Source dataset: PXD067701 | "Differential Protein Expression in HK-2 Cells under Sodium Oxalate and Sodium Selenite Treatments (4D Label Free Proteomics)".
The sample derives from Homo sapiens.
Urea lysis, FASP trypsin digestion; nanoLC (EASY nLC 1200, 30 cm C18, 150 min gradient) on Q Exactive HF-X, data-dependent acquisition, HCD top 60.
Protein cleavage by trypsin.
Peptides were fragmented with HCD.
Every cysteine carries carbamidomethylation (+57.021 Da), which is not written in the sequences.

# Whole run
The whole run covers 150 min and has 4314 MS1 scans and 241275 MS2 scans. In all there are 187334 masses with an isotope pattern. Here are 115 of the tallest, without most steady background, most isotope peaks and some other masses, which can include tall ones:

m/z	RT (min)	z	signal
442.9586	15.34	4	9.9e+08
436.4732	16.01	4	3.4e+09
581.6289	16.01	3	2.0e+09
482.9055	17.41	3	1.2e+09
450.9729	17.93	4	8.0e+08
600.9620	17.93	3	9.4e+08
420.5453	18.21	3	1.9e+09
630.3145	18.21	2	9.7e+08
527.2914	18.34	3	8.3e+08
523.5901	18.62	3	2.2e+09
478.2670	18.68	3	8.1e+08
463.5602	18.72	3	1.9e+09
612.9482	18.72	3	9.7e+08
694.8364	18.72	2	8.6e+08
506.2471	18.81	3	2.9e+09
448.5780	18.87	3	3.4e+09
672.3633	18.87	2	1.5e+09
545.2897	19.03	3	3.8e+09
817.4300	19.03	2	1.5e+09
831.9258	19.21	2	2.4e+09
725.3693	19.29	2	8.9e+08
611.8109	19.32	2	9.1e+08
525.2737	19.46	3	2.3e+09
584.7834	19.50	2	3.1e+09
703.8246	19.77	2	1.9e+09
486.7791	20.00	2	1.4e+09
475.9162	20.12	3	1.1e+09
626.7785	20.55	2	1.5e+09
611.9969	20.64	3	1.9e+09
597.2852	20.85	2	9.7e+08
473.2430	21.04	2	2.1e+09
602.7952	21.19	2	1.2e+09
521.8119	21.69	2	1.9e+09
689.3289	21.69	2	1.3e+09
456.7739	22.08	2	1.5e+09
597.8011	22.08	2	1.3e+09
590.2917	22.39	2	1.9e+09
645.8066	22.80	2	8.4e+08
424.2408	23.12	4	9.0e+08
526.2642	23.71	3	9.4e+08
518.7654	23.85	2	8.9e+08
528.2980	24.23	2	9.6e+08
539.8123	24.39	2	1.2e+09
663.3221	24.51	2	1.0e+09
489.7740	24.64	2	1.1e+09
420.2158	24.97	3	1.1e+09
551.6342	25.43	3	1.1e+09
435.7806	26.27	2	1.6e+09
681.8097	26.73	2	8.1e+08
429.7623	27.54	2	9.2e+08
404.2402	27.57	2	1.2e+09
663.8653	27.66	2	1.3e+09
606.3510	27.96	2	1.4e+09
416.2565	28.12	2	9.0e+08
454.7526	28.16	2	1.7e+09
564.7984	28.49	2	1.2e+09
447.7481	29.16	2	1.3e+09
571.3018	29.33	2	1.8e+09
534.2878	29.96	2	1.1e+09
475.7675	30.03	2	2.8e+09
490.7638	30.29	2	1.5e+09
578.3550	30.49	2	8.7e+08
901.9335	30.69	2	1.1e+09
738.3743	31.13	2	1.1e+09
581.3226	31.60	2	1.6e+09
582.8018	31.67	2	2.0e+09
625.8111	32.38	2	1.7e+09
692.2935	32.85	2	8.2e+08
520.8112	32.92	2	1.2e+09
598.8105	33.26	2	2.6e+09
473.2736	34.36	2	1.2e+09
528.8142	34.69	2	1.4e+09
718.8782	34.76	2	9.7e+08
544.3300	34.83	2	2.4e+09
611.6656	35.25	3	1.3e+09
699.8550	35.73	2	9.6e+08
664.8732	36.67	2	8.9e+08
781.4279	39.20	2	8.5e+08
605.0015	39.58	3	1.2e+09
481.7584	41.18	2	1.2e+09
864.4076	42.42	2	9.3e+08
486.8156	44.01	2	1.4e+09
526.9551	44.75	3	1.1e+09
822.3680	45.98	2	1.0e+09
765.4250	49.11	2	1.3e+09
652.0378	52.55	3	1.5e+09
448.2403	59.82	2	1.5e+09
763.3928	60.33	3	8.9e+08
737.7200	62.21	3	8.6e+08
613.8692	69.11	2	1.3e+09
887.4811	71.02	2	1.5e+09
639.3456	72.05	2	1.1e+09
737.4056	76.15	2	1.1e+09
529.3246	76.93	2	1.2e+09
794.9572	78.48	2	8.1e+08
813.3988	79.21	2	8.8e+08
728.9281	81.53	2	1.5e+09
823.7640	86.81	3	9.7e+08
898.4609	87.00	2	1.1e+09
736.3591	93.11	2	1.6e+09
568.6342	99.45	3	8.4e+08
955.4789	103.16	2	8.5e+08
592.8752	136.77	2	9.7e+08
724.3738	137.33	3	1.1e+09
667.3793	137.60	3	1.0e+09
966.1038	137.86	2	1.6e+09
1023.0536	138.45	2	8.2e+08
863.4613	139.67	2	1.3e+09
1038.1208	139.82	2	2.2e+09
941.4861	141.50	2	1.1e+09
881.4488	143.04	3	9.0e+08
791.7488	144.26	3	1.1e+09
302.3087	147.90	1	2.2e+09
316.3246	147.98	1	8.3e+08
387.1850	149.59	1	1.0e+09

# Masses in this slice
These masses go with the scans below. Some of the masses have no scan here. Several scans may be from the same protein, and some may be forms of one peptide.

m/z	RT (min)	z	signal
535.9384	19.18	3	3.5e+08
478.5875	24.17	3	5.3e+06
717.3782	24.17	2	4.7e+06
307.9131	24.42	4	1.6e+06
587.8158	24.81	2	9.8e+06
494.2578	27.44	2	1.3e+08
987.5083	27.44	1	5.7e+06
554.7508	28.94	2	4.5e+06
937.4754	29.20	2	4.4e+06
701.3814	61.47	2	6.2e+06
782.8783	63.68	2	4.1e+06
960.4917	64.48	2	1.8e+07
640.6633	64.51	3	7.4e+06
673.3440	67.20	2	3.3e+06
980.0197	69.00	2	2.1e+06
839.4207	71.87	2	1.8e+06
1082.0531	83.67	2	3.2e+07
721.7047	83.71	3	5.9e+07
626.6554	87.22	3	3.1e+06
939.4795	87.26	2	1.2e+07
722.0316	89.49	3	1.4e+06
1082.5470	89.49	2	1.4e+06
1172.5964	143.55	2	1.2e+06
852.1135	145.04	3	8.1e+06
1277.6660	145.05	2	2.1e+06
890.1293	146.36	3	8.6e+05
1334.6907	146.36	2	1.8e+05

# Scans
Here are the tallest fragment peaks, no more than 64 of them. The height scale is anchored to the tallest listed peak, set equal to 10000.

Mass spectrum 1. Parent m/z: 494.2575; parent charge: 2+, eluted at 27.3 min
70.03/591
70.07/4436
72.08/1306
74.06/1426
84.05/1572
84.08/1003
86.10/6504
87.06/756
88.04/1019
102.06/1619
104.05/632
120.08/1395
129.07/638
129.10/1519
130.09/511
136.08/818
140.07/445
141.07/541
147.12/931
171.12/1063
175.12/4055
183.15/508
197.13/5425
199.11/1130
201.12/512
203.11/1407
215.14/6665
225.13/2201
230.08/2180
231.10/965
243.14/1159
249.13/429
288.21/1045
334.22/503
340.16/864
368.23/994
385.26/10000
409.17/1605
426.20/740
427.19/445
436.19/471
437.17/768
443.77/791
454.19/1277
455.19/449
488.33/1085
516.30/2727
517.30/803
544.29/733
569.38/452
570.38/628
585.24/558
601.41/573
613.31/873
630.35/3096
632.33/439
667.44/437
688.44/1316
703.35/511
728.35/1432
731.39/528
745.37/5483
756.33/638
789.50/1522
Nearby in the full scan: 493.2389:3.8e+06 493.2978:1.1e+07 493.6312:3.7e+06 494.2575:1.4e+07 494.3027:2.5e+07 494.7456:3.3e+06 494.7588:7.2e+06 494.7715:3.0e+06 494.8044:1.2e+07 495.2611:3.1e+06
Interpreted peaks: imm P (70.07); imm E-H2O (84.05); imm L/I (86.10); imm N (87.06); imm D (88.04); a1 (102.06); imm M (104.05); y1 (175.12); a2 (215.14); b2-H2O (225.13); int. DN (230.08); b2 (243.14); y2 (288.21); b3-H2O (340.16); y3-NH3 (368.23); y3 (385.26); b4-H2O (454.19); y4 (516.30); b5-H2O (585.24); y5-NH3 (613.31); y5 (630.35); y6-NH3 (728.35); y6 (745.37)
First choice: ELDNMPLR
Posterior probability: 0.99
Other contenders: -

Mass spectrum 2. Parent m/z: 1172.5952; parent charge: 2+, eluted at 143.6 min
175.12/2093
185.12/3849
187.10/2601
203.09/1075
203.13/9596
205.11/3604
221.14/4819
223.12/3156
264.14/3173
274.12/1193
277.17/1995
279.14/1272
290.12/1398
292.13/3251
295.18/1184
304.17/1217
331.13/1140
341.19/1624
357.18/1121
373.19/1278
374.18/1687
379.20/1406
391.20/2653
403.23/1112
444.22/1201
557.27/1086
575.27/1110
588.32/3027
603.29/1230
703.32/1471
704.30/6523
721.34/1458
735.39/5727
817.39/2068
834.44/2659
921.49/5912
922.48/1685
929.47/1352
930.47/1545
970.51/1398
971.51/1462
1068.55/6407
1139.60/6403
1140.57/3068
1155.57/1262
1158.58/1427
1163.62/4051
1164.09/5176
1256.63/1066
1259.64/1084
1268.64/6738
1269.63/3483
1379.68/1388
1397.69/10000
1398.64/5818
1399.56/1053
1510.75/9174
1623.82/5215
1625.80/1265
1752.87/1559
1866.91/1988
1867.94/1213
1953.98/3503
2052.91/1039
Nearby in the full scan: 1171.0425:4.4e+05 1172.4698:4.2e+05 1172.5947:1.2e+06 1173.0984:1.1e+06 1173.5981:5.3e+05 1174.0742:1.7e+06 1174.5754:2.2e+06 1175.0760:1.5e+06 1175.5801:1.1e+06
Interpreted peaks: y1 (175.12); a2 (264.14); b2-H2O (274.12); b2 (292.13); y2 (304.17); b3-H2O (373.19); b3-NH3 (374.18); b3 (391.20); y3 (403.23); y5 (588.32); b6-H2O (703.32); b6-NH3 (704.30); y6 (735.39); b7-NH3 (817.39); y7 (834.44); y8 (921.49); b8-H2O (929.47); b8-NH3 (930.47); y9 (1068.55); y10 (1139.60); parent-NH3++ (1164.09); y11 (1268.64); y12-H2O (1379.68); y12 (1397.69); y13 (1510.75); y14 (1623.82); y15 (1752.87); y16 (1866.91); y17 (1953.98)
First choice: QYVSNELLEEAFSVFGQVER
Posterior probability: 0.99
Other contenders: -

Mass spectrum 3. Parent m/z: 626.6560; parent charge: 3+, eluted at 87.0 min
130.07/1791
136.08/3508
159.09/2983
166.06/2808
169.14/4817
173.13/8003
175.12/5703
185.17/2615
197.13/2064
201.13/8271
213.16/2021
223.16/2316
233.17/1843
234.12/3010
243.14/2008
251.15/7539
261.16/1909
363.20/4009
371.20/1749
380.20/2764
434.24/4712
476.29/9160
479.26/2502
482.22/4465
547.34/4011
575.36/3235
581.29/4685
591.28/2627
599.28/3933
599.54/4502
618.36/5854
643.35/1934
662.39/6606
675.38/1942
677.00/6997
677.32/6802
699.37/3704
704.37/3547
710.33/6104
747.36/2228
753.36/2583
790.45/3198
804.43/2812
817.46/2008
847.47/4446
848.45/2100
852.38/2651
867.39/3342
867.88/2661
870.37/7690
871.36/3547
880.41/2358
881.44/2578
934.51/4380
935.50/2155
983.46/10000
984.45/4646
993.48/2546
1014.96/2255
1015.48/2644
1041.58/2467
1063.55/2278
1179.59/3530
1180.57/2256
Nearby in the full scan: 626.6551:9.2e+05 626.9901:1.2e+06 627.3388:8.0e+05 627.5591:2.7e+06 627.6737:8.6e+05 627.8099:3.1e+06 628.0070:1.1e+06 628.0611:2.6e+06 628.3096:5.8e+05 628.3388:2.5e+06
Interpreted peaks: a2 (173.13); y1 (175.12); b2 (201.13); int. IEQ (371.20); y3 (482.22); y4 (581.29); b6 (699.37); y5 (710.33); y6 (870.37); y7 (983.46)
First choice: TVIEQQPVLCEVFCR
Posterior probability: 0.99
Other contenders: -
Further peaks fit a co-eluting peptide: IGLADYALESGGASVISTR [z=3] - y3 (363.20); y4 (476.29); y5 (575.36); y6 (662.39); b7 (704.37); y8 (790.45); y9 (847.47); y10 (934.51); y11 (1063.55)

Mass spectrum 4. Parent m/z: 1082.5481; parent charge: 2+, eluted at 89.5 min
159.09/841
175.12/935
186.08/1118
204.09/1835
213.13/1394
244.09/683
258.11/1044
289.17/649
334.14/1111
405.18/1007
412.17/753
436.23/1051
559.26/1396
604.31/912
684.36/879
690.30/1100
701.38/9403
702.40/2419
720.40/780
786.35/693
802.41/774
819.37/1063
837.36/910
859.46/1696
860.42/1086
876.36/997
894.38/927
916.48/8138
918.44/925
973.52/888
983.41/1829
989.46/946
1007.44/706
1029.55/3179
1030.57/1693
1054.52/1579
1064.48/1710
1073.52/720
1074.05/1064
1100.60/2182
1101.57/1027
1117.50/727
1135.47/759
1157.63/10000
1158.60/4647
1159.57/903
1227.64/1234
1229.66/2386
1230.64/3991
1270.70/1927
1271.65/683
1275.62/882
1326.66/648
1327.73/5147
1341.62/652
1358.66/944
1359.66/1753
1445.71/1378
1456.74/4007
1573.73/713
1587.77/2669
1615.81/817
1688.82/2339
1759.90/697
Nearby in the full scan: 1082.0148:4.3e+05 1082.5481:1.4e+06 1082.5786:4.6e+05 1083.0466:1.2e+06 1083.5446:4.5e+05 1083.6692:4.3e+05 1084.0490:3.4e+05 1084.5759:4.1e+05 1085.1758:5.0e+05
Interpreted peaks: y1 (175.12); int. GQ[+0.9840]A (258.11); y2 (289.17); b3 (334.14); b4 (405.18); y3 (436.23); b6-H2O (559.26); y5 (604.31); y6-NH3 (684.36); b7-H2O (690.30); y6 (701.38); y7 (802.41); b8 (837.36); y8 (859.46); b9-H2O (876.36); b9 (894.38); y9 (916.48); b10-H2O (989.46); b10 (1007.44); y10 (1029.55); b11 (1064.48); parent-H2O++ (1073.52); y11 (1100.60); b12-H2O (1117.50); y12 (1157.63); y13 (1270.70); y14 (1327.73); b16-H2O (1445.71); y15 (1456.74); y16 (1587.77); y17 (1688.82); y18 (1759.90)
First choice: FGQ[+0.9840]AATMEGIGAIGGTPPAFNR
Posterior probability: 0.95
Other contenders: -

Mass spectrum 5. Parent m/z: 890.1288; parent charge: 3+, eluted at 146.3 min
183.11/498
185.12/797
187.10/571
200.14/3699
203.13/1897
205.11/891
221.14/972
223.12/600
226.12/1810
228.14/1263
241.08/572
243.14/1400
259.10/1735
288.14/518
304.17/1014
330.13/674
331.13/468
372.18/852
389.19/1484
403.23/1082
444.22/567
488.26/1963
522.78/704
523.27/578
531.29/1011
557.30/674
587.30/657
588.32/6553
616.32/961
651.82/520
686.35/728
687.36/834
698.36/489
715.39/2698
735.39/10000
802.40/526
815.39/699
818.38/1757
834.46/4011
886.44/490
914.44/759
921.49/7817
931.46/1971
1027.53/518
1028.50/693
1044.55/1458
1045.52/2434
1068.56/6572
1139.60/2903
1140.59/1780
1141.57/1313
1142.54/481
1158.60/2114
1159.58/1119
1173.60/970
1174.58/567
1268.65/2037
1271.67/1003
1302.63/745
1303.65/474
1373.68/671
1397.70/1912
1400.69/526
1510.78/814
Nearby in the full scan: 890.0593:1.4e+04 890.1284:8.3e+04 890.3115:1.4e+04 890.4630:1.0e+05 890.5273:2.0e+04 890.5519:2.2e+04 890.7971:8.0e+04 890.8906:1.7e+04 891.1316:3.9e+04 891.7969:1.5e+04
Compared with scan 2, the neutral mass is about 324.19 Da heavier. The peaks in common include that scan's y6, y7, y8, y9, y10, y11, y12 and y13. Shifted by that mass: that scan's b2 to 616.32 (b5 here), b3 to 715.39 (b6 here).
Interpreted peaks: a2 (200.14); int. PQ (226.12); b2 (228.14); int. EE-H2O (241.08); int. EL (243.14); int. EE (259.10); y2 (304.17); int. EEA (330.13); int. SNE (331.13); int. LEE (372.18); int. PQY (389.19); y3 (403.23); int. SNEL (444.22); int. PQYV (488.26); y4 (531.29); y5 (588.32); b5 (616.32); b6-NH3 (698.36); b6 (715.39); y6 (735.39); y7 (834.46); y8 (921.49); b9-NH3 (1028.50); b9 (1045.52); y9 (1068.56); y10 (1139.60); b10-H2O (1140.59); b10-NH3 (1141.57); b10 (1158.60); y11 (1268.65); b11 (1271.67); y12 (1397.70); y13 (1510.78)
First choice: NLPQYVSNELLEEAFSVFGQVER
Posterior probability: 0.98
Other contenders: -

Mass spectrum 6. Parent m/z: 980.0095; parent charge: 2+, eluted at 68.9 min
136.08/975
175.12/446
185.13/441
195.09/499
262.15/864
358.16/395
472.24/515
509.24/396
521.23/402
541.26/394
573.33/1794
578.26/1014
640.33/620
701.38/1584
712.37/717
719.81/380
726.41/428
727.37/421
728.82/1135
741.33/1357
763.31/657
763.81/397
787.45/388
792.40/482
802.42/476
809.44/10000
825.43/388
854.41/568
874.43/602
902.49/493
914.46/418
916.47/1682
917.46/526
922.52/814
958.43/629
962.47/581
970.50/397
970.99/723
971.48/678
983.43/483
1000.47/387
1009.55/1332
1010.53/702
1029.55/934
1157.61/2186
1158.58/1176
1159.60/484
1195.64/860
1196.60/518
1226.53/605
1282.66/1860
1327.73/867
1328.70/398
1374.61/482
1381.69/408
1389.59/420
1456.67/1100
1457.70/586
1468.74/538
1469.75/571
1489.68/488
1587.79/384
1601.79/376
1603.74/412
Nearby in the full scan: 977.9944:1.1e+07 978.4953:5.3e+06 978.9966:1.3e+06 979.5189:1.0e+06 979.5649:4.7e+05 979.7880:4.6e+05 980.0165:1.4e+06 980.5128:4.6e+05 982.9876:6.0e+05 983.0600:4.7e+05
Interpreted peaks: y1 (175.12); y2 (262.15); b5-H2O (472.24); y6 (712.37); y7-NH3 (792.40); y7 (809.44); y8 (922.52); parent-H2O++ (970.50); parent-NH3++ (970.99); y9 (1009.55); y10 (1195.64); y11 (1282.66)
First choice: STTSLSVSWSIPPPQQSR selected as M+1
Posterior probability: 0.90
Other contenders: -

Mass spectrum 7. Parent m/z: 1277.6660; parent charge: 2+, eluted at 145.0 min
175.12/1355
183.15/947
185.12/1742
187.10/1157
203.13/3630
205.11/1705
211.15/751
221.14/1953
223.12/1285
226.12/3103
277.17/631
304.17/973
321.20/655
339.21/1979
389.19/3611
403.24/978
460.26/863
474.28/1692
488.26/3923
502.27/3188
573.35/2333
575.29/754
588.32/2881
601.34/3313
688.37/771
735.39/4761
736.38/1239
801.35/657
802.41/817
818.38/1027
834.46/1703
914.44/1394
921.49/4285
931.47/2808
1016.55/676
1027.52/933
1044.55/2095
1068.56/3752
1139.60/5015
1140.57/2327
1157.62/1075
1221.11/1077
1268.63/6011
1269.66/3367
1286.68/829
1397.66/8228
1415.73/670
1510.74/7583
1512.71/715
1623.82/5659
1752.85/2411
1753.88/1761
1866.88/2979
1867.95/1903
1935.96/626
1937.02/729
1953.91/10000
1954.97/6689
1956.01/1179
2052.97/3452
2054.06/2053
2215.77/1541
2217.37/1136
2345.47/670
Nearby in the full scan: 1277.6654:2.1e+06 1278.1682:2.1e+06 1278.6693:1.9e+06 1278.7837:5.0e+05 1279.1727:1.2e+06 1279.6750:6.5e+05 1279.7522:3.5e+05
Compared with scan 5, the neutral mass is about 114.05 Da lighter. The peaks in common include that scan's y3, y5, y6, y7, y8, y9, y10 and y11. Moved by the same mass: scan 5's b5 to 502.27 (b4 here), b6 to 601.34 (b5 here), b9 to 931.47 (b8 here), b10 to 1044.55 (b9 here), b11 to 1157.62 (b10 here).
Interpreted peaks: y1 (175.12); a2 (183.15); b2 (211.15); int. PQ (226.12); y2 (304.17); b3-H2O (321.20); b3 (339.21); int. PQY (389.19); y3 (403.24); a4 (474.28); int. PQYV (488.26); b4 (502.27); a5 (573.35); int. PQYVS (575.29); y5 (588.32); b5 (601.34); b6 (688.37); y6 (735.39); b7 (802.41); y7 (834.46); b8-NH3 (914.44); y8 (921.49); b8 (931.47); b9-NH3 (1027.52); b9 (1044.55); y9 (1068.56); y10 (1139.60); b10 (1157.62); y21++ (1221.11); y11 (1268.63); b11-NH3 (1269.66); b11 (1286.68); b12 (1415.73); y17-H2O (1935.96)
First choice: LPQYVSNELLEEAFSVFGQVER
Posterior probability: 0.99
Other contenders: -

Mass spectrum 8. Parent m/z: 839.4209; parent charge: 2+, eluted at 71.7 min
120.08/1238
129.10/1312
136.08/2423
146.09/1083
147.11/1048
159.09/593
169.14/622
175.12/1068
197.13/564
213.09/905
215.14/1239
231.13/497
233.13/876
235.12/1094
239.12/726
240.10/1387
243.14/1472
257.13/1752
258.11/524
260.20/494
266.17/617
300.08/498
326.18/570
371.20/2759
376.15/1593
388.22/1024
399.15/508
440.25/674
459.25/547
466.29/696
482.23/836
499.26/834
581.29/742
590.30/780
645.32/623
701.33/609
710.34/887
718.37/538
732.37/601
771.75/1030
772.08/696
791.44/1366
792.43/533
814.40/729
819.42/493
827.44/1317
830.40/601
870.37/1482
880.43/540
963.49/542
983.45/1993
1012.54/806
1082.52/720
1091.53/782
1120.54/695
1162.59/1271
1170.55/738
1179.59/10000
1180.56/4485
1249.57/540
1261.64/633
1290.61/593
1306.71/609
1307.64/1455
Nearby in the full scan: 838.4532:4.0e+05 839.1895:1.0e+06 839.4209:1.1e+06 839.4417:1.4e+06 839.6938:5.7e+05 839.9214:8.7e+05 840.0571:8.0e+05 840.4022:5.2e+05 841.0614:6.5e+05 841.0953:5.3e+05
Against scan 3, the neutral mass is about 200.12 Da lighter. The peaks in common include scan 3's y1, y3, y4, y5, y6 and y7. Moved by the same mass: that scan's b6 to 499.26 (b4 here).
Interpreted peaks: imm F (120.08); y1 (175.12); a2 (215.14); b2 (243.14); b3 (371.20); y3 (482.23); b4 (499.26); y4 (581.29); y9++ (590.30); y10-H2O++ (645.32); y5 (710.34); b7-NH3 (791.44); y6 (870.37); y7 (983.45); y8 (1082.52); y9 (1179.59); y10-NH3 (1290.61); y10 (1307.64)
First choice: IEQQPVLCEVFCR
Posterior probability: 0.99
Other contenders: -

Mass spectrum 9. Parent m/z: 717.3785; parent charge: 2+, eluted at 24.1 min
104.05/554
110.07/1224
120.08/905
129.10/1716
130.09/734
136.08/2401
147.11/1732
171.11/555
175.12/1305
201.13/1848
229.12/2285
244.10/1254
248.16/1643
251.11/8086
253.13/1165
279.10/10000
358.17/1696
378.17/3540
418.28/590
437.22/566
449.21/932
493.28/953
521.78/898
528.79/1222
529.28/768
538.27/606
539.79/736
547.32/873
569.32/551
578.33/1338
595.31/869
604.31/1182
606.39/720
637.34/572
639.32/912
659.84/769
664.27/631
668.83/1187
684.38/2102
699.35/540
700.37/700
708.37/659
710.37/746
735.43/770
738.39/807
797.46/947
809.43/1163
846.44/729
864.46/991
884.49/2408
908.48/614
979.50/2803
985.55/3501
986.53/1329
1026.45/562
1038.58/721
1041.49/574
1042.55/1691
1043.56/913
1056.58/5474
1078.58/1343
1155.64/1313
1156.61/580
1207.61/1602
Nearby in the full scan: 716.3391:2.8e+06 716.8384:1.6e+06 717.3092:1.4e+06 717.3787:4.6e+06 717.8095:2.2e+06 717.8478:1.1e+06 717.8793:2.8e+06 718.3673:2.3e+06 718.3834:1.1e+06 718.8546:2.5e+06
Interpreted peaks: imm H (110.07); y1-H2O (129.10); y1-NH3 (130.09); imm Y (136.08); y1 (147.11); int. SI (201.13); y2 (248.16); a2 (251.11); b2 (279.10); b3 (378.17); int. HEAV (437.22); b4 (449.21); y9++ (493.28); y10++ (528.79); y5 (547.32); y11-H2O++ (569.32); y11++ (578.33); y6 (684.38); parent-H2O++ (708.37); y7 (797.46); y8 (884.49); y9 (985.55); y10-H2O (1038.58); y10 (1056.58); y11 (1155.64)
First choice: DYVATSIHEAVTK
Posterior probability: 0.99
Other contenders: -

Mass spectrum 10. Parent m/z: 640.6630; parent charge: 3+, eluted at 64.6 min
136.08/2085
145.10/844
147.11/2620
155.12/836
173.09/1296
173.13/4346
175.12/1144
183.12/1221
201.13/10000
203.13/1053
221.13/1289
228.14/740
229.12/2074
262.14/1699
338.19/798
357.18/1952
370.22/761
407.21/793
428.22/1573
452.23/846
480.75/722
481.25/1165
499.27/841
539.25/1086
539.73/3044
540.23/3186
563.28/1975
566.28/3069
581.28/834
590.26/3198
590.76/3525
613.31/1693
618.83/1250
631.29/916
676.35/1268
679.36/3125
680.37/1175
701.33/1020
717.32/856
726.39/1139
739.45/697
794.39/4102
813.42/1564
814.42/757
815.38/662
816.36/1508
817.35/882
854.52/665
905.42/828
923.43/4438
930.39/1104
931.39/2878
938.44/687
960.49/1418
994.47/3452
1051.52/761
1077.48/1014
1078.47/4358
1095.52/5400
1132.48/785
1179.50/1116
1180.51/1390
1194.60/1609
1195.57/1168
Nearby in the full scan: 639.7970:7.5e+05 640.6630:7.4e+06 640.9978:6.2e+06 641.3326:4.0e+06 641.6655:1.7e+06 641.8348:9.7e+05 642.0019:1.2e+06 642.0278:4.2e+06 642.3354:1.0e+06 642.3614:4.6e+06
Interpreted peaks: imm Y (136.08); int. TA-CO (145.10); int. TA (173.09); y1 (175.12); a2 (201.13); int. LN (228.14); b2 (229.12); y2 (338.19); b3 (357.18); b4 (428.22); y3 (452.23); b5-H2O (481.25); b6-NH3 (539.25); y4 (566.28); b7 (613.31); y5 (679.36); b8 (726.39); y6 (794.39); y7-H2O (905.42); y7 (923.43); parent++ (960.49); y8 (994.47); y9 (1095.52); y10 (1194.60)
First choice: DIQAAGGIVTAEDLNNYR
Posterior probability: 0.99
Other contenders: -

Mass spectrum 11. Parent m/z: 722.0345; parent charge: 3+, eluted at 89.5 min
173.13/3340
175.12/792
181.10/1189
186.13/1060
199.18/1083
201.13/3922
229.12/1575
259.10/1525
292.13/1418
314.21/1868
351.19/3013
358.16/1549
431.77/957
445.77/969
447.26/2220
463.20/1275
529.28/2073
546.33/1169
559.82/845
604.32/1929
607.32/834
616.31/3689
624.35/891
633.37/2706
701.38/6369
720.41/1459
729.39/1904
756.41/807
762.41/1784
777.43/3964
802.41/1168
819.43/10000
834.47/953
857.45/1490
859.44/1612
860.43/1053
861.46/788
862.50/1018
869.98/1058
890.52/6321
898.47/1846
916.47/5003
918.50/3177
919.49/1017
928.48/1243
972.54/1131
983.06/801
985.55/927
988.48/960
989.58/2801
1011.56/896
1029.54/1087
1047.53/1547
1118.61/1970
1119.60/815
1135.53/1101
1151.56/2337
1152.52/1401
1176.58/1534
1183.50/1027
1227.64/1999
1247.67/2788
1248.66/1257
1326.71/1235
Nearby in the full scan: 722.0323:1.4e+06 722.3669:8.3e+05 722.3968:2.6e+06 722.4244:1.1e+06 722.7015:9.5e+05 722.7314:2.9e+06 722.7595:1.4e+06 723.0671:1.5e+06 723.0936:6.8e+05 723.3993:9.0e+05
Interpreted peaks: y1 (175.12); y6++ (351.19); y5 (604.32); y6 (701.38); y7 (802.41); y8 (859.44); y9 (916.47); y10-H2O (1011.56); y10 (1029.54)
First choice: FGQAATMEGIGAIGGTPPAFNR selected as M+1
Posterior probability: 0.50
Other contenders: FGQ[+0.9840]AATMEGIGAIGGTPPAFNR - 0.30; another sequence or form - 0.20
The extra dalton could be deamidation or an isotope peak.

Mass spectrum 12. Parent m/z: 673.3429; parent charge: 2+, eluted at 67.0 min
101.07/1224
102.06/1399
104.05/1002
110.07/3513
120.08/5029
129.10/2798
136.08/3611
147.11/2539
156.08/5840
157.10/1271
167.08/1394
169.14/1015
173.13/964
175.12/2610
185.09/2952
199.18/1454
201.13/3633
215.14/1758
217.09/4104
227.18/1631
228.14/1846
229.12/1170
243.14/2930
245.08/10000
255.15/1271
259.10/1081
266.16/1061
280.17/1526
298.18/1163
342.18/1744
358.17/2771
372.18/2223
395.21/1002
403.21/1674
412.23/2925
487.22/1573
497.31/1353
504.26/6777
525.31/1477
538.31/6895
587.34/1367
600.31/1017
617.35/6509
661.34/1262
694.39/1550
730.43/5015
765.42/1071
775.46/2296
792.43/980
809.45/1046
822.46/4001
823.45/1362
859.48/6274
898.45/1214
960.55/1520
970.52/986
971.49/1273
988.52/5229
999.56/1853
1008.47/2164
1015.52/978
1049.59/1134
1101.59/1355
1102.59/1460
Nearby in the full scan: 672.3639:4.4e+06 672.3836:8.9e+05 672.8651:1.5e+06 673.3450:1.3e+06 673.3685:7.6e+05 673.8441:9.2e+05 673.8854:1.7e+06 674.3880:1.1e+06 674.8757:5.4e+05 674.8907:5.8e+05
Interpreted peaks: imm E (102.06); y1 (175.12); a2 (217.09); b2 (245.08); b3 (358.17); int. ELE (372.18); y3 (403.21); y4-NH3 (487.22); y4 (504.26); y5-NH3 (600.31); y5 (617.35); y6 (730.43); y7 (859.48); y8-H2O (970.52); y8-NH3 (971.49); y8 (988.52)
First choice: DELEELLTNNR
Posterior probability: 0.99
Other contenders: -

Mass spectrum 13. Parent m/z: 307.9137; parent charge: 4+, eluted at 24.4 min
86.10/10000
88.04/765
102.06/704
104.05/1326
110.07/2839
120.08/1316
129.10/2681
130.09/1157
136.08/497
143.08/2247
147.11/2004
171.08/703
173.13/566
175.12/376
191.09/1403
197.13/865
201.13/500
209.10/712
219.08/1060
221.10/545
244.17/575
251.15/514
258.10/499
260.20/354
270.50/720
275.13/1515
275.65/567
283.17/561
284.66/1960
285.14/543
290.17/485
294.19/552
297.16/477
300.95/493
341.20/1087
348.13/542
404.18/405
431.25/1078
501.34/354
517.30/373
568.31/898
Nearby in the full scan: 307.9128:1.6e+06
Interpreted peaks: imm L/I (86.10); imm E (102.06); imm M (104.05); imm H (110.07); imm F (120.08); y1-H2O (129.10); y1-NH3 (130.09); y1 (147.11); int. SL-CO (173.13); a2 (191.09); int. SL (201.13); b2 (219.08); int. HH (275.13); y4++ (284.66); y2 (294.19); y5++ (341.20); b3 (348.13); y3 (431.25); y4 (568.31)
First choice: SMESLIHHFK
Posterior probability: 0.99
Other contenders: -

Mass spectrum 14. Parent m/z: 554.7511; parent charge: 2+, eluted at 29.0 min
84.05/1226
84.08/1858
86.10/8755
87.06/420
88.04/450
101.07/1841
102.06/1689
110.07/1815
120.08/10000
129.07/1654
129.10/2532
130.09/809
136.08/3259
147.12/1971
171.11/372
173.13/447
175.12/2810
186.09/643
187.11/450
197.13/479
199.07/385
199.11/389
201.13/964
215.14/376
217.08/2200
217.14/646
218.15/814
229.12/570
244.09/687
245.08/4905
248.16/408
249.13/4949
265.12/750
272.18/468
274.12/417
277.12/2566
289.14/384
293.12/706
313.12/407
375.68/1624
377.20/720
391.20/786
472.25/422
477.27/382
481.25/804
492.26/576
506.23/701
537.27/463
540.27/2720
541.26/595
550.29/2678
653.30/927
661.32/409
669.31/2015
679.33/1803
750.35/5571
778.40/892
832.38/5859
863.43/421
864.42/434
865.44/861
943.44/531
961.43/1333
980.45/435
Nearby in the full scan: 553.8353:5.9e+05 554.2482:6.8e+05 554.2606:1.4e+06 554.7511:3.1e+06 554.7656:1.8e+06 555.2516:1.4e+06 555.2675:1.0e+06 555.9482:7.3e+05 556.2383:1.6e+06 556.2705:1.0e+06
Interpreted peaks: imm E-H2O (84.05); imm E (102.06); imm F (120.08); imm Y (136.08); y1 (175.12); a2 (249.13); b2 (277.12); y2-NH3 (289.14); y3 (377.20); y4 (540.27); y5 (669.31); y6 (832.38)
First choice: FEYEYAMR
Posterior probability: 0.99
Other contenders: -

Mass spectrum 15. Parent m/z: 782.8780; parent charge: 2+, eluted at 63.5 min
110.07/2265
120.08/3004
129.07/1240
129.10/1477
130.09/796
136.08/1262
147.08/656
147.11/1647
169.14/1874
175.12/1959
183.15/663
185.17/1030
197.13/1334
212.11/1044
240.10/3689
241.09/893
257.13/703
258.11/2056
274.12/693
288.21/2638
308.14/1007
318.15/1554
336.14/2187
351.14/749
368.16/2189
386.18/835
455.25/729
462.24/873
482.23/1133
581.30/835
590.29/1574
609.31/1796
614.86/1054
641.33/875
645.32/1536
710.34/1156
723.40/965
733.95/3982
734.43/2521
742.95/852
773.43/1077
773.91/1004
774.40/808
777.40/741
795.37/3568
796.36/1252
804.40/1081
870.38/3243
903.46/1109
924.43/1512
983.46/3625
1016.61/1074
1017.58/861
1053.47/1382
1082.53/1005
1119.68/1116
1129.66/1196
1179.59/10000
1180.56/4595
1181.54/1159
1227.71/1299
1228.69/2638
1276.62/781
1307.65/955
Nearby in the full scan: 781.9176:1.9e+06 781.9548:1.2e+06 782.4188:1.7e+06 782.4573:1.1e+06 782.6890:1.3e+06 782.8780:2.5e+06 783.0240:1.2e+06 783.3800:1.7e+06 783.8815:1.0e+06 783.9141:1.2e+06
Against scan 8, the neutral mass is about 113.09 Da lighter. Shared peaks include scan 8's y4, y5, y6, y7, y8, y9, y9++ and y10. Moved by the same mass: that scan's b4 to 386.18 (b3 here).
Interpreted peaks: imm F (120.08); y1 (175.12); b2-H2O (240.10); b2 (258.11); b3-H2O (368.16); b3 (386.18); y3 (482.23); y4 (581.30); y9++ (590.29); y10-H2O++ (645.32); y5 (710.34); y6 (870.38); y7 (983.46); y8 (1082.53); y9 (1179.59); y10 (1307.65)
First choice: EQQPVLCEVFCR
Posterior probability: 0.99
Other contenders: -

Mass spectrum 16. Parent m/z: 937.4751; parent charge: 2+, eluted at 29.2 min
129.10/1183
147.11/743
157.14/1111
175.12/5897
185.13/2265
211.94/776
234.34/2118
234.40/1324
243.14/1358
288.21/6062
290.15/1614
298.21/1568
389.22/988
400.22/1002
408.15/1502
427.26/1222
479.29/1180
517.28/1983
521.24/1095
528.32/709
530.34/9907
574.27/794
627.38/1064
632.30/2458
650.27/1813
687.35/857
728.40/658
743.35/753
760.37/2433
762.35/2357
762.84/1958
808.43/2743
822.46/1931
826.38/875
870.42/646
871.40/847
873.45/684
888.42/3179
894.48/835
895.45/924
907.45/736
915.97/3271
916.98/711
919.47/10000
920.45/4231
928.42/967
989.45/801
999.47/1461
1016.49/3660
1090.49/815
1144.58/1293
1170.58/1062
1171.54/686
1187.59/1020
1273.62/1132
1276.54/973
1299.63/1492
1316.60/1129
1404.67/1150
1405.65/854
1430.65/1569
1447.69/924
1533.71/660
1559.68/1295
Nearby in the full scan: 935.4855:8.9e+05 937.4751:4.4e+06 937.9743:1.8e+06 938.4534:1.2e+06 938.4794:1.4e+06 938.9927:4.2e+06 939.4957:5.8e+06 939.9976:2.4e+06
Interpreted peaks: a2 (157.14); y1 (175.12); b2 (185.13); y2 (290.15); b3 (298.21); y3 (389.22); b4 (427.26); y4 (517.28); y5 (632.30); b6 (687.35); b12++ (743.35); y6 (760.37); y7-H2O (870.42); y7-NH3 (871.40); y7 (888.42); y8-NH3 (999.47); y8 (1016.49); y9-NH3 (1170.58); y9 (1187.59); y10 (1316.60); y11-NH3 (1430.65); y11 (1447.69); y12-NH3 (1559.68)
First choice: ALIEMEK[+43.0058]QQQDQVDR
Posterior probability: 0.90
Other contenders: -

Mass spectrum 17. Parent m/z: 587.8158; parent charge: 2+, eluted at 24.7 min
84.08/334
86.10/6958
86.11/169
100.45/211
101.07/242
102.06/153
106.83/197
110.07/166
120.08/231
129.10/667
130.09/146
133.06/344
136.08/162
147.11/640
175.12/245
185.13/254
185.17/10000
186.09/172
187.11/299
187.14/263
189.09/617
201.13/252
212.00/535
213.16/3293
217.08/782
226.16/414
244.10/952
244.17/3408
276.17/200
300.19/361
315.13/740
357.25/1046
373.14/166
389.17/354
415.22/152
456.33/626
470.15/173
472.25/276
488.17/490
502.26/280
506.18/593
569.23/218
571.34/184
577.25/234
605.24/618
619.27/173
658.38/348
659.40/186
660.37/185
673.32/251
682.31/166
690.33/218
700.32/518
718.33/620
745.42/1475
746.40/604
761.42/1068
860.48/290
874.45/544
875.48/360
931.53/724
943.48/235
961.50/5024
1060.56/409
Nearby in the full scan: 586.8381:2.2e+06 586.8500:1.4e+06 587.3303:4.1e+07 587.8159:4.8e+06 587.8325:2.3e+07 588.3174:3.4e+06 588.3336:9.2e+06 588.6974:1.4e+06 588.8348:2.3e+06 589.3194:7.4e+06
Interpreted peaks: imm L/I (86.10); imm Q (101.07); imm E (102.06); y1 (175.12); b2 (244.10); y2 (276.17); b3 (315.13); int. ALET (415.22); y5-H2O (571.34); y6 (660.37); y7 (761.42); y8 (860.48); y9 (931.53)
First choice: DQAVTAALETR
Posterior probability: 0.45
Other contenders: another sequence or form - 0.55

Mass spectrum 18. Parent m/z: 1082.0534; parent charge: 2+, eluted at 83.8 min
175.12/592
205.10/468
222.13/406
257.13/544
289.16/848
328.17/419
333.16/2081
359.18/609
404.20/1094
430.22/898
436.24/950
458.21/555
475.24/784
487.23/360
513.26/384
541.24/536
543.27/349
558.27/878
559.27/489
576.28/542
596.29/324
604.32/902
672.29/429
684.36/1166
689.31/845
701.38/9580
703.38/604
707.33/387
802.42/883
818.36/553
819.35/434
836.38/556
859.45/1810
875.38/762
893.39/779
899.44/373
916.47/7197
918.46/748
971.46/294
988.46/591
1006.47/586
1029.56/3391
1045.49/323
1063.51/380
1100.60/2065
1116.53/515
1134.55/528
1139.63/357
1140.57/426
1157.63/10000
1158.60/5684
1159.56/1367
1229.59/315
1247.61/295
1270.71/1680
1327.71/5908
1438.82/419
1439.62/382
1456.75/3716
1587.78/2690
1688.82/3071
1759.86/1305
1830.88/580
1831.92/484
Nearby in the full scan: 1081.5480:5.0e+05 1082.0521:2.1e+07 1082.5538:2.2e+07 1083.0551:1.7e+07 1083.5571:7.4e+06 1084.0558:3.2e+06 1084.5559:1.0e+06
Compared with scan 4, the neutral mass is about 0.99 Da lighter. Shared peaks include that scan's y10, y11, y12, y13, y14, y15, y16 and y17. Moved by the same mass: scan 4's b3 to 333.16, b4 to 404.20, b8 to 836.38, b9 to 893.39, b10 to 1006.47.
Interpreted peaks: y1 (175.12); b2 (205.10); int. GQA (257.13); y2 (289.16); int. GQAA (328.17); b3 (333.16); b4 (404.20); int. PAFN (430.22); y3 (436.24); b5-NH3 (458.21); b5 (475.24); b6-H2O (558.27); b6 (576.28); y5 (604.32); y6-NH3 (684.36); b7-H2O (689.31); y6 (701.38); b7 (707.33); y7 (802.42); b8-H2O (818.36); b8-NH3 (819.35); b8 (836.38); y8 (859.45); b9-H2O (875.38); b9 (893.39); y9-NH3 (899.44); y9 (916.47); y20-NH3++ (971.46); b10-H2O (988.46); b10 (1006.47); y10 (1029.56); b11-H2O (1045.49); b11 (1063.51); y11 (1100.60); b12-H2O (1116.53); b12 (1134.55); y12-NH3 (1140.57); y12 (1157.63); b13-H2O (1229.59); b13 (1247.61); y13 (1270.71); y14 (1327.71); y15 (1456.75); y16 (1587.78); y17 (1688.82); y18 (1759.86); y19 (1830.88)
First choice: FGQAATMEGIGAIGGTPPAFNR
Posterior probability: 0.99
Other contenders: -

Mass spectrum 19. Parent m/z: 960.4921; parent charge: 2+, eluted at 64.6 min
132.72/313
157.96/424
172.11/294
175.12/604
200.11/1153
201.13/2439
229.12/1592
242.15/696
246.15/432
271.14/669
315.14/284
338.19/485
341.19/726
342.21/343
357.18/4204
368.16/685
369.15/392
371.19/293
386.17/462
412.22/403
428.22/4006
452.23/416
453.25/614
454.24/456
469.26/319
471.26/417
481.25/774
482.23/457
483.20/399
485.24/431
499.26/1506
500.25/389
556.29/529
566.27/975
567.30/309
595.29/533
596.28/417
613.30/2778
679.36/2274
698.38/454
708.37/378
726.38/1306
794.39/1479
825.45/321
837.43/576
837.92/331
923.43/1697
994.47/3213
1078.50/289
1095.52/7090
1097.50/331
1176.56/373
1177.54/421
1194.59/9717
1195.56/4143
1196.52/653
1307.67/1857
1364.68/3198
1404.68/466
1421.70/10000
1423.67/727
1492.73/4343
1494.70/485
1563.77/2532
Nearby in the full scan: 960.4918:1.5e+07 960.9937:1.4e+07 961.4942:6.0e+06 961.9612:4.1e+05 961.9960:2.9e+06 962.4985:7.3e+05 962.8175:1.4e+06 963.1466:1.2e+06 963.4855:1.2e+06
The same neutral mass as scan 10, at another charge and at about the same time. Recurring here: scan 10's y3, y4, y5, y6, y7, y8, y9 and y10.
Interpreted peaks: int. QA-CO (172.11); y1 (175.12); int. QA (200.11); a2 (201.13); b2 (229.12); int. IQ (242.15); y2 (338.19); b3 (357.18); b4 (428.22); y3 (452.23); a5 (471.26); b5-H2O (481.25); b5-NH3 (482.23); b5 (499.26); b6 (556.29); y4 (566.27); b7-H2O (595.29); b7-NH3 (596.28); b7 (613.30); y5 (679.36); b8-H2O (708.37); b8 (726.38); y6 (794.39); b9 (825.45); y16-H2O++ (837.43); y16-NH3++ (837.92); y7 (923.43); y8 (994.47); y9-NH3 (1078.50); y9 (1095.52); y10-H2O (1176.56); y10-NH3 (1177.54); y10 (1194.59); y11 (1307.67); y12 (1364.68); y13-NH3 (1404.68); y13 (1421.70); y14 (1492.73); y15 (1563.77)
First choice: DIQAAGGIVTAEDLNNYR
Posterior probability: 0.99
Other contenders: -

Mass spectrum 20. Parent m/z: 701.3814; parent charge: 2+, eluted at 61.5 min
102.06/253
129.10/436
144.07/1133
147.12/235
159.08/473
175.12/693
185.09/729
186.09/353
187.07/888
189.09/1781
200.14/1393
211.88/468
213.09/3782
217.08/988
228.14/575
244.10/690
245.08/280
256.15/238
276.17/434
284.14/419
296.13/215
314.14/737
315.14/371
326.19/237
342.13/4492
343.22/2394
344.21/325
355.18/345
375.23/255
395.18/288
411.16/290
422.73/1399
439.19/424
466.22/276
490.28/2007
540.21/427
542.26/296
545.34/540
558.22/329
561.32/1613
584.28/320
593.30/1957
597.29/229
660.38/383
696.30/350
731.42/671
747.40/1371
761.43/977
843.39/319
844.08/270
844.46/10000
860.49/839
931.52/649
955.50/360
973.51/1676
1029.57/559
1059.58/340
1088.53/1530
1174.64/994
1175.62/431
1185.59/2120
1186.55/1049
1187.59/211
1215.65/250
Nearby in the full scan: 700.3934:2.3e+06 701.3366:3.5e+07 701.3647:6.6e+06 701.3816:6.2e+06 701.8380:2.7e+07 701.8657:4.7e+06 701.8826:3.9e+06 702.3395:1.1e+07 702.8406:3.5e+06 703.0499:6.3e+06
Interpreted peaks: imm E (102.06); y1 (175.12); a2 (200.14); b2 (228.14); y2 (276.17); b5 (542.26); y6 (660.38); y7 (761.43); y8 (860.49); y9 (931.52); y10 (1059.58)
First choice: NIDQAVTAALETR
Posterior probability: 0.90
Other contenders: -
Further peaks fit a co-eluting peptide: DTPDEPWAFPAR [z=2] - b2 (217.08); b3 (314.14); y4 (490.28); y6 (747.40); y7 (844.46); y9 (1088.53); y10 (1185.59)

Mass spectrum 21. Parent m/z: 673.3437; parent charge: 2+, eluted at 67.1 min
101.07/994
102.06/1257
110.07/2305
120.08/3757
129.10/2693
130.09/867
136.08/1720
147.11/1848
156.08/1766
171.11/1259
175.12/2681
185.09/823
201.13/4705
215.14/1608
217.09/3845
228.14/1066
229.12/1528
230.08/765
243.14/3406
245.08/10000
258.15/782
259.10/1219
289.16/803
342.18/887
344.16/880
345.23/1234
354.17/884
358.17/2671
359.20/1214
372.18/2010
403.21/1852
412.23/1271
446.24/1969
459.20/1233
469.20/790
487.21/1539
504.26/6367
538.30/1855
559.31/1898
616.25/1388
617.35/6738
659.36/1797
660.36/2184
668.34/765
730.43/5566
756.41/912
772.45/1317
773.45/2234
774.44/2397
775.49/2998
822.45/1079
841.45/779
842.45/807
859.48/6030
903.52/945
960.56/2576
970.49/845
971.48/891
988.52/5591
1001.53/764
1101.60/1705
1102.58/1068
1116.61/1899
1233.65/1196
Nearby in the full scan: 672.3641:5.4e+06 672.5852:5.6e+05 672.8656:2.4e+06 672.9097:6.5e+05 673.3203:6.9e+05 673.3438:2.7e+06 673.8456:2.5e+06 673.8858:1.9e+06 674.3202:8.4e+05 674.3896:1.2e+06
Same precursor as scan 12 and at about the same time. The peaks in common include scan 12's b2, b3, y1, y4, y5, y6, y7 and y8.
Interpreted peaks: imm E (102.06); y1 (175.12); int. LT (215.14); a2 (217.09); int. EL (243.14); b2 (245.08); int. EE (259.10); b3 (358.17); b4-H2O (469.20); b4 (487.21); y4 (504.26); b5 (616.25); y5 (617.35); y6 (730.43); y7-NH3 (842.45); y7 (859.48); y8 (988.52); y9 (1101.60)
First choice: DELEELLTNNR
Posterior probability: 0.99
Other contenders: -

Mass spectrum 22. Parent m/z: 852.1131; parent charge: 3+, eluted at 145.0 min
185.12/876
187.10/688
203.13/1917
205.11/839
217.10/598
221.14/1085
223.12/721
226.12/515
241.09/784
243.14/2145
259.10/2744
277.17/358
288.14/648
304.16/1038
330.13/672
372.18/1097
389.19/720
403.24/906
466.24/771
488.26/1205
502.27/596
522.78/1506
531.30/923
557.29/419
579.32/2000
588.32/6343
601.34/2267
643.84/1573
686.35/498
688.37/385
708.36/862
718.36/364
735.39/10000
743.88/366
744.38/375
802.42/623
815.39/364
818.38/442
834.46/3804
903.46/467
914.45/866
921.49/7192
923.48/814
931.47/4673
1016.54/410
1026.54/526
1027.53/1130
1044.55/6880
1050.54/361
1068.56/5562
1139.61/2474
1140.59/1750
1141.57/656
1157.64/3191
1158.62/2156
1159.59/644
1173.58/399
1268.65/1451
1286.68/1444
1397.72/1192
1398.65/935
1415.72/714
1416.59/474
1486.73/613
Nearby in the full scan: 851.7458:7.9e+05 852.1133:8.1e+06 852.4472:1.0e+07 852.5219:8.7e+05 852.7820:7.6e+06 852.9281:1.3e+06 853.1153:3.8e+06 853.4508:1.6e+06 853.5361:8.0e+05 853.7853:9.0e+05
The same neutral mass as scan 7, at another charge and at about the same time. Shared peaks include scan 7's y2, y3, y5, y6, y7, y8, y9 and y11.
Interpreted peaks: int. PQ (226.12); int. EE-H2O (241.09); int. EL (243.14); int. EE (259.10); y2 (304.16); int. EEA (330.13); int. LEE (372.18); int. PQY (389.19); y3 (403.24); int. PQYV (488.26); b4 (502.27); y4 (531.30); y5 (588.32); b5 (601.34); b6 (688.37); y6-NH3 (718.36); y6 (735.39); b7 (802.42); y7 (834.46); a8 (903.46); y8 (921.49); b8 (931.47); b9-H2O (1026.54); b9-NH3 (1027.53); b9 (1044.55); y9-H2O (1050.54); y9 (1068.56); b10-H2O (1139.61); b10-NH3 (1140.59); b10 (1157.64); y11 (1268.65); b11 (1286.68); b12-H2O (1397.72); b12 (1415.72)
First choice: LPQYVSNELLEEAFSVFGQVER
Posterior probability: 0.95
Other contenders: -

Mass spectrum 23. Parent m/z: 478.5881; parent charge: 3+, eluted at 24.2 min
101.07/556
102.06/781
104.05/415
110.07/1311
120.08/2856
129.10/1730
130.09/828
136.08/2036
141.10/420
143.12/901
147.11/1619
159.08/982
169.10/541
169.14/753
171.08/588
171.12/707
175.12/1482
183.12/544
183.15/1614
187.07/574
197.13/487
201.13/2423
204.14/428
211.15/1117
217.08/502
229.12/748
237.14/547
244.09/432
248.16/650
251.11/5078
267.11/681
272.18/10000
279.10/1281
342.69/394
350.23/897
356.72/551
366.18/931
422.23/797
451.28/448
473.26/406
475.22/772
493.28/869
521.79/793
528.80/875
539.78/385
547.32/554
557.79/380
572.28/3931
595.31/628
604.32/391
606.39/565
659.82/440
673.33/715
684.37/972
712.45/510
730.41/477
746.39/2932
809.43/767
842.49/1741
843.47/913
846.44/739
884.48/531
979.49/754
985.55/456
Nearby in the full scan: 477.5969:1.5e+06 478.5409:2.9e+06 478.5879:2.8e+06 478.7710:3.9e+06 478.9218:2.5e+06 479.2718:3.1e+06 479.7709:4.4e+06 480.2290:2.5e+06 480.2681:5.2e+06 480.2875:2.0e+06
Same neutral mass as scan 9, in a different charge state and at about the same time. Recurring here: scan 9's y1, y2, y5, y6, y8, y9, y9++ and y10++.
Interpreted peaks: imm E (102.06); imm H (110.07); y1-H2O (129.10); y1-NH3 (130.09); imm Y (136.08); y1 (147.11); y4-NH3++ (201.13); y2 (248.16); a2 (251.11); b2 (279.10); y6++ (342.69); y9++ (493.28); y10++ (528.80); y5 (547.32); y6 (684.37); y8 (884.48); y9 (985.55)
First choice: DYVATSIHEAVTK
Posterior probability: 0.99
Other contenders: -

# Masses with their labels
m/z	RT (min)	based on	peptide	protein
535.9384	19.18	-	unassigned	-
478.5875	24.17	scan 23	DYVATSIHEAVTK	GOT1
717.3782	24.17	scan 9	DYVATSIHEAVTK	GOT1
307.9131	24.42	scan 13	SMESLIHHFK	NDUFS2
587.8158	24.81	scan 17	DQAVTAALETR (only a guess)	GGT1 (or a close relative), if the peptide is right
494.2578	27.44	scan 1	ELDNMPLR	NONO
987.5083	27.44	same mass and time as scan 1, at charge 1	ELDNMPLR	NONO
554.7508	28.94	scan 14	FEYEYAMR	NONO
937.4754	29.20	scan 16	ALIEMEK[+43.0058]QQQDQVDR	NONO
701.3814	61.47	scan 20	NIDQAVTAALETR	GGT1 (or a close relative)
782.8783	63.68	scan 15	EQQPVLCEVFCR	GGT1 (or a close relative)
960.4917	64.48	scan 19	DIQAAGGIVTAEDLNNYR	GGT1 (or a close relative)
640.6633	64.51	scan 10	DIQAAGGIVTAEDLNNYR	GGT1 (or a close relative)
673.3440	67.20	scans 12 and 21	DELEELLTNNR	NDUFS2
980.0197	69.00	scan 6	STTSLSVSWSIPPPQQSR selected as M+1	-
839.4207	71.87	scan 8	IEQQPVLCEVFCR	GGT1 (or a close relative)
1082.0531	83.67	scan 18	FGQAATMEGIGAIGGTPPAFNR	NONO
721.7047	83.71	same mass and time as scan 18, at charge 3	FGQAATMEGIGAIGGTPPAFNR	NONO
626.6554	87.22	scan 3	TVIEQQPVLCEVFCR	GGT1 (or a close relative)
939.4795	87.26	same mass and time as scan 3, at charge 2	TVIEQQPVLCEVFCR	GGT1 (or a close relative)
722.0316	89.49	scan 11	FGQAATMEGIGAIGGTPPAFNR selected as M+1 (uncertain)	NONO, if the peptide is right
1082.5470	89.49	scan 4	FGQ[+0.9840]AATMEGIGAIGGTPPAFNR	NONO
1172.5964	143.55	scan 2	QYVSNELLEEAFSVFGQVER	NONO
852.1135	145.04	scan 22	LPQYVSNELLEEAFSVFGQVER	NONO
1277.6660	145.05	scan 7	LPQYVSNELLEEAFSVFGQVER	NONO
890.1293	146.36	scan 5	NLPQYVSNELLEEAFSVFGQVER	NONO
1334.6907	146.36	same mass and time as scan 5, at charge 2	NLPQYVSNELLEEAFSVFGQVER	NONO

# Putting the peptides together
- Scans 1, 2, 4, 5, 7, 14, 16, 18 and 22: 7 peptides of Non-POU domain-containing octamer-binding protein (NONO, Q15233). These scans cover residues 128-135, 154-176, 263-270, 273-287 and 435-456 of its 471 residues. Scan 11 may belong here too.
- Scans 3, 8, 10, 15, 19 and 20: 5 peptides of Glutathione hydrolase 1 proenzyme (GGT1, P19440). These scans cover residues 183-197, 240-257 and 518-530 of its 569 residues. Each could also come from a close relative. Scan 17 may belong here too.
- Scans 12, 13 and 21: 2 peptides of NADH dehydrogenase [ubiquinone] iron-sulfur protein 2, mitochondrial (NDUFS2, O75306). These scans cover residues 256-266 and 374-383 of its 463 residues.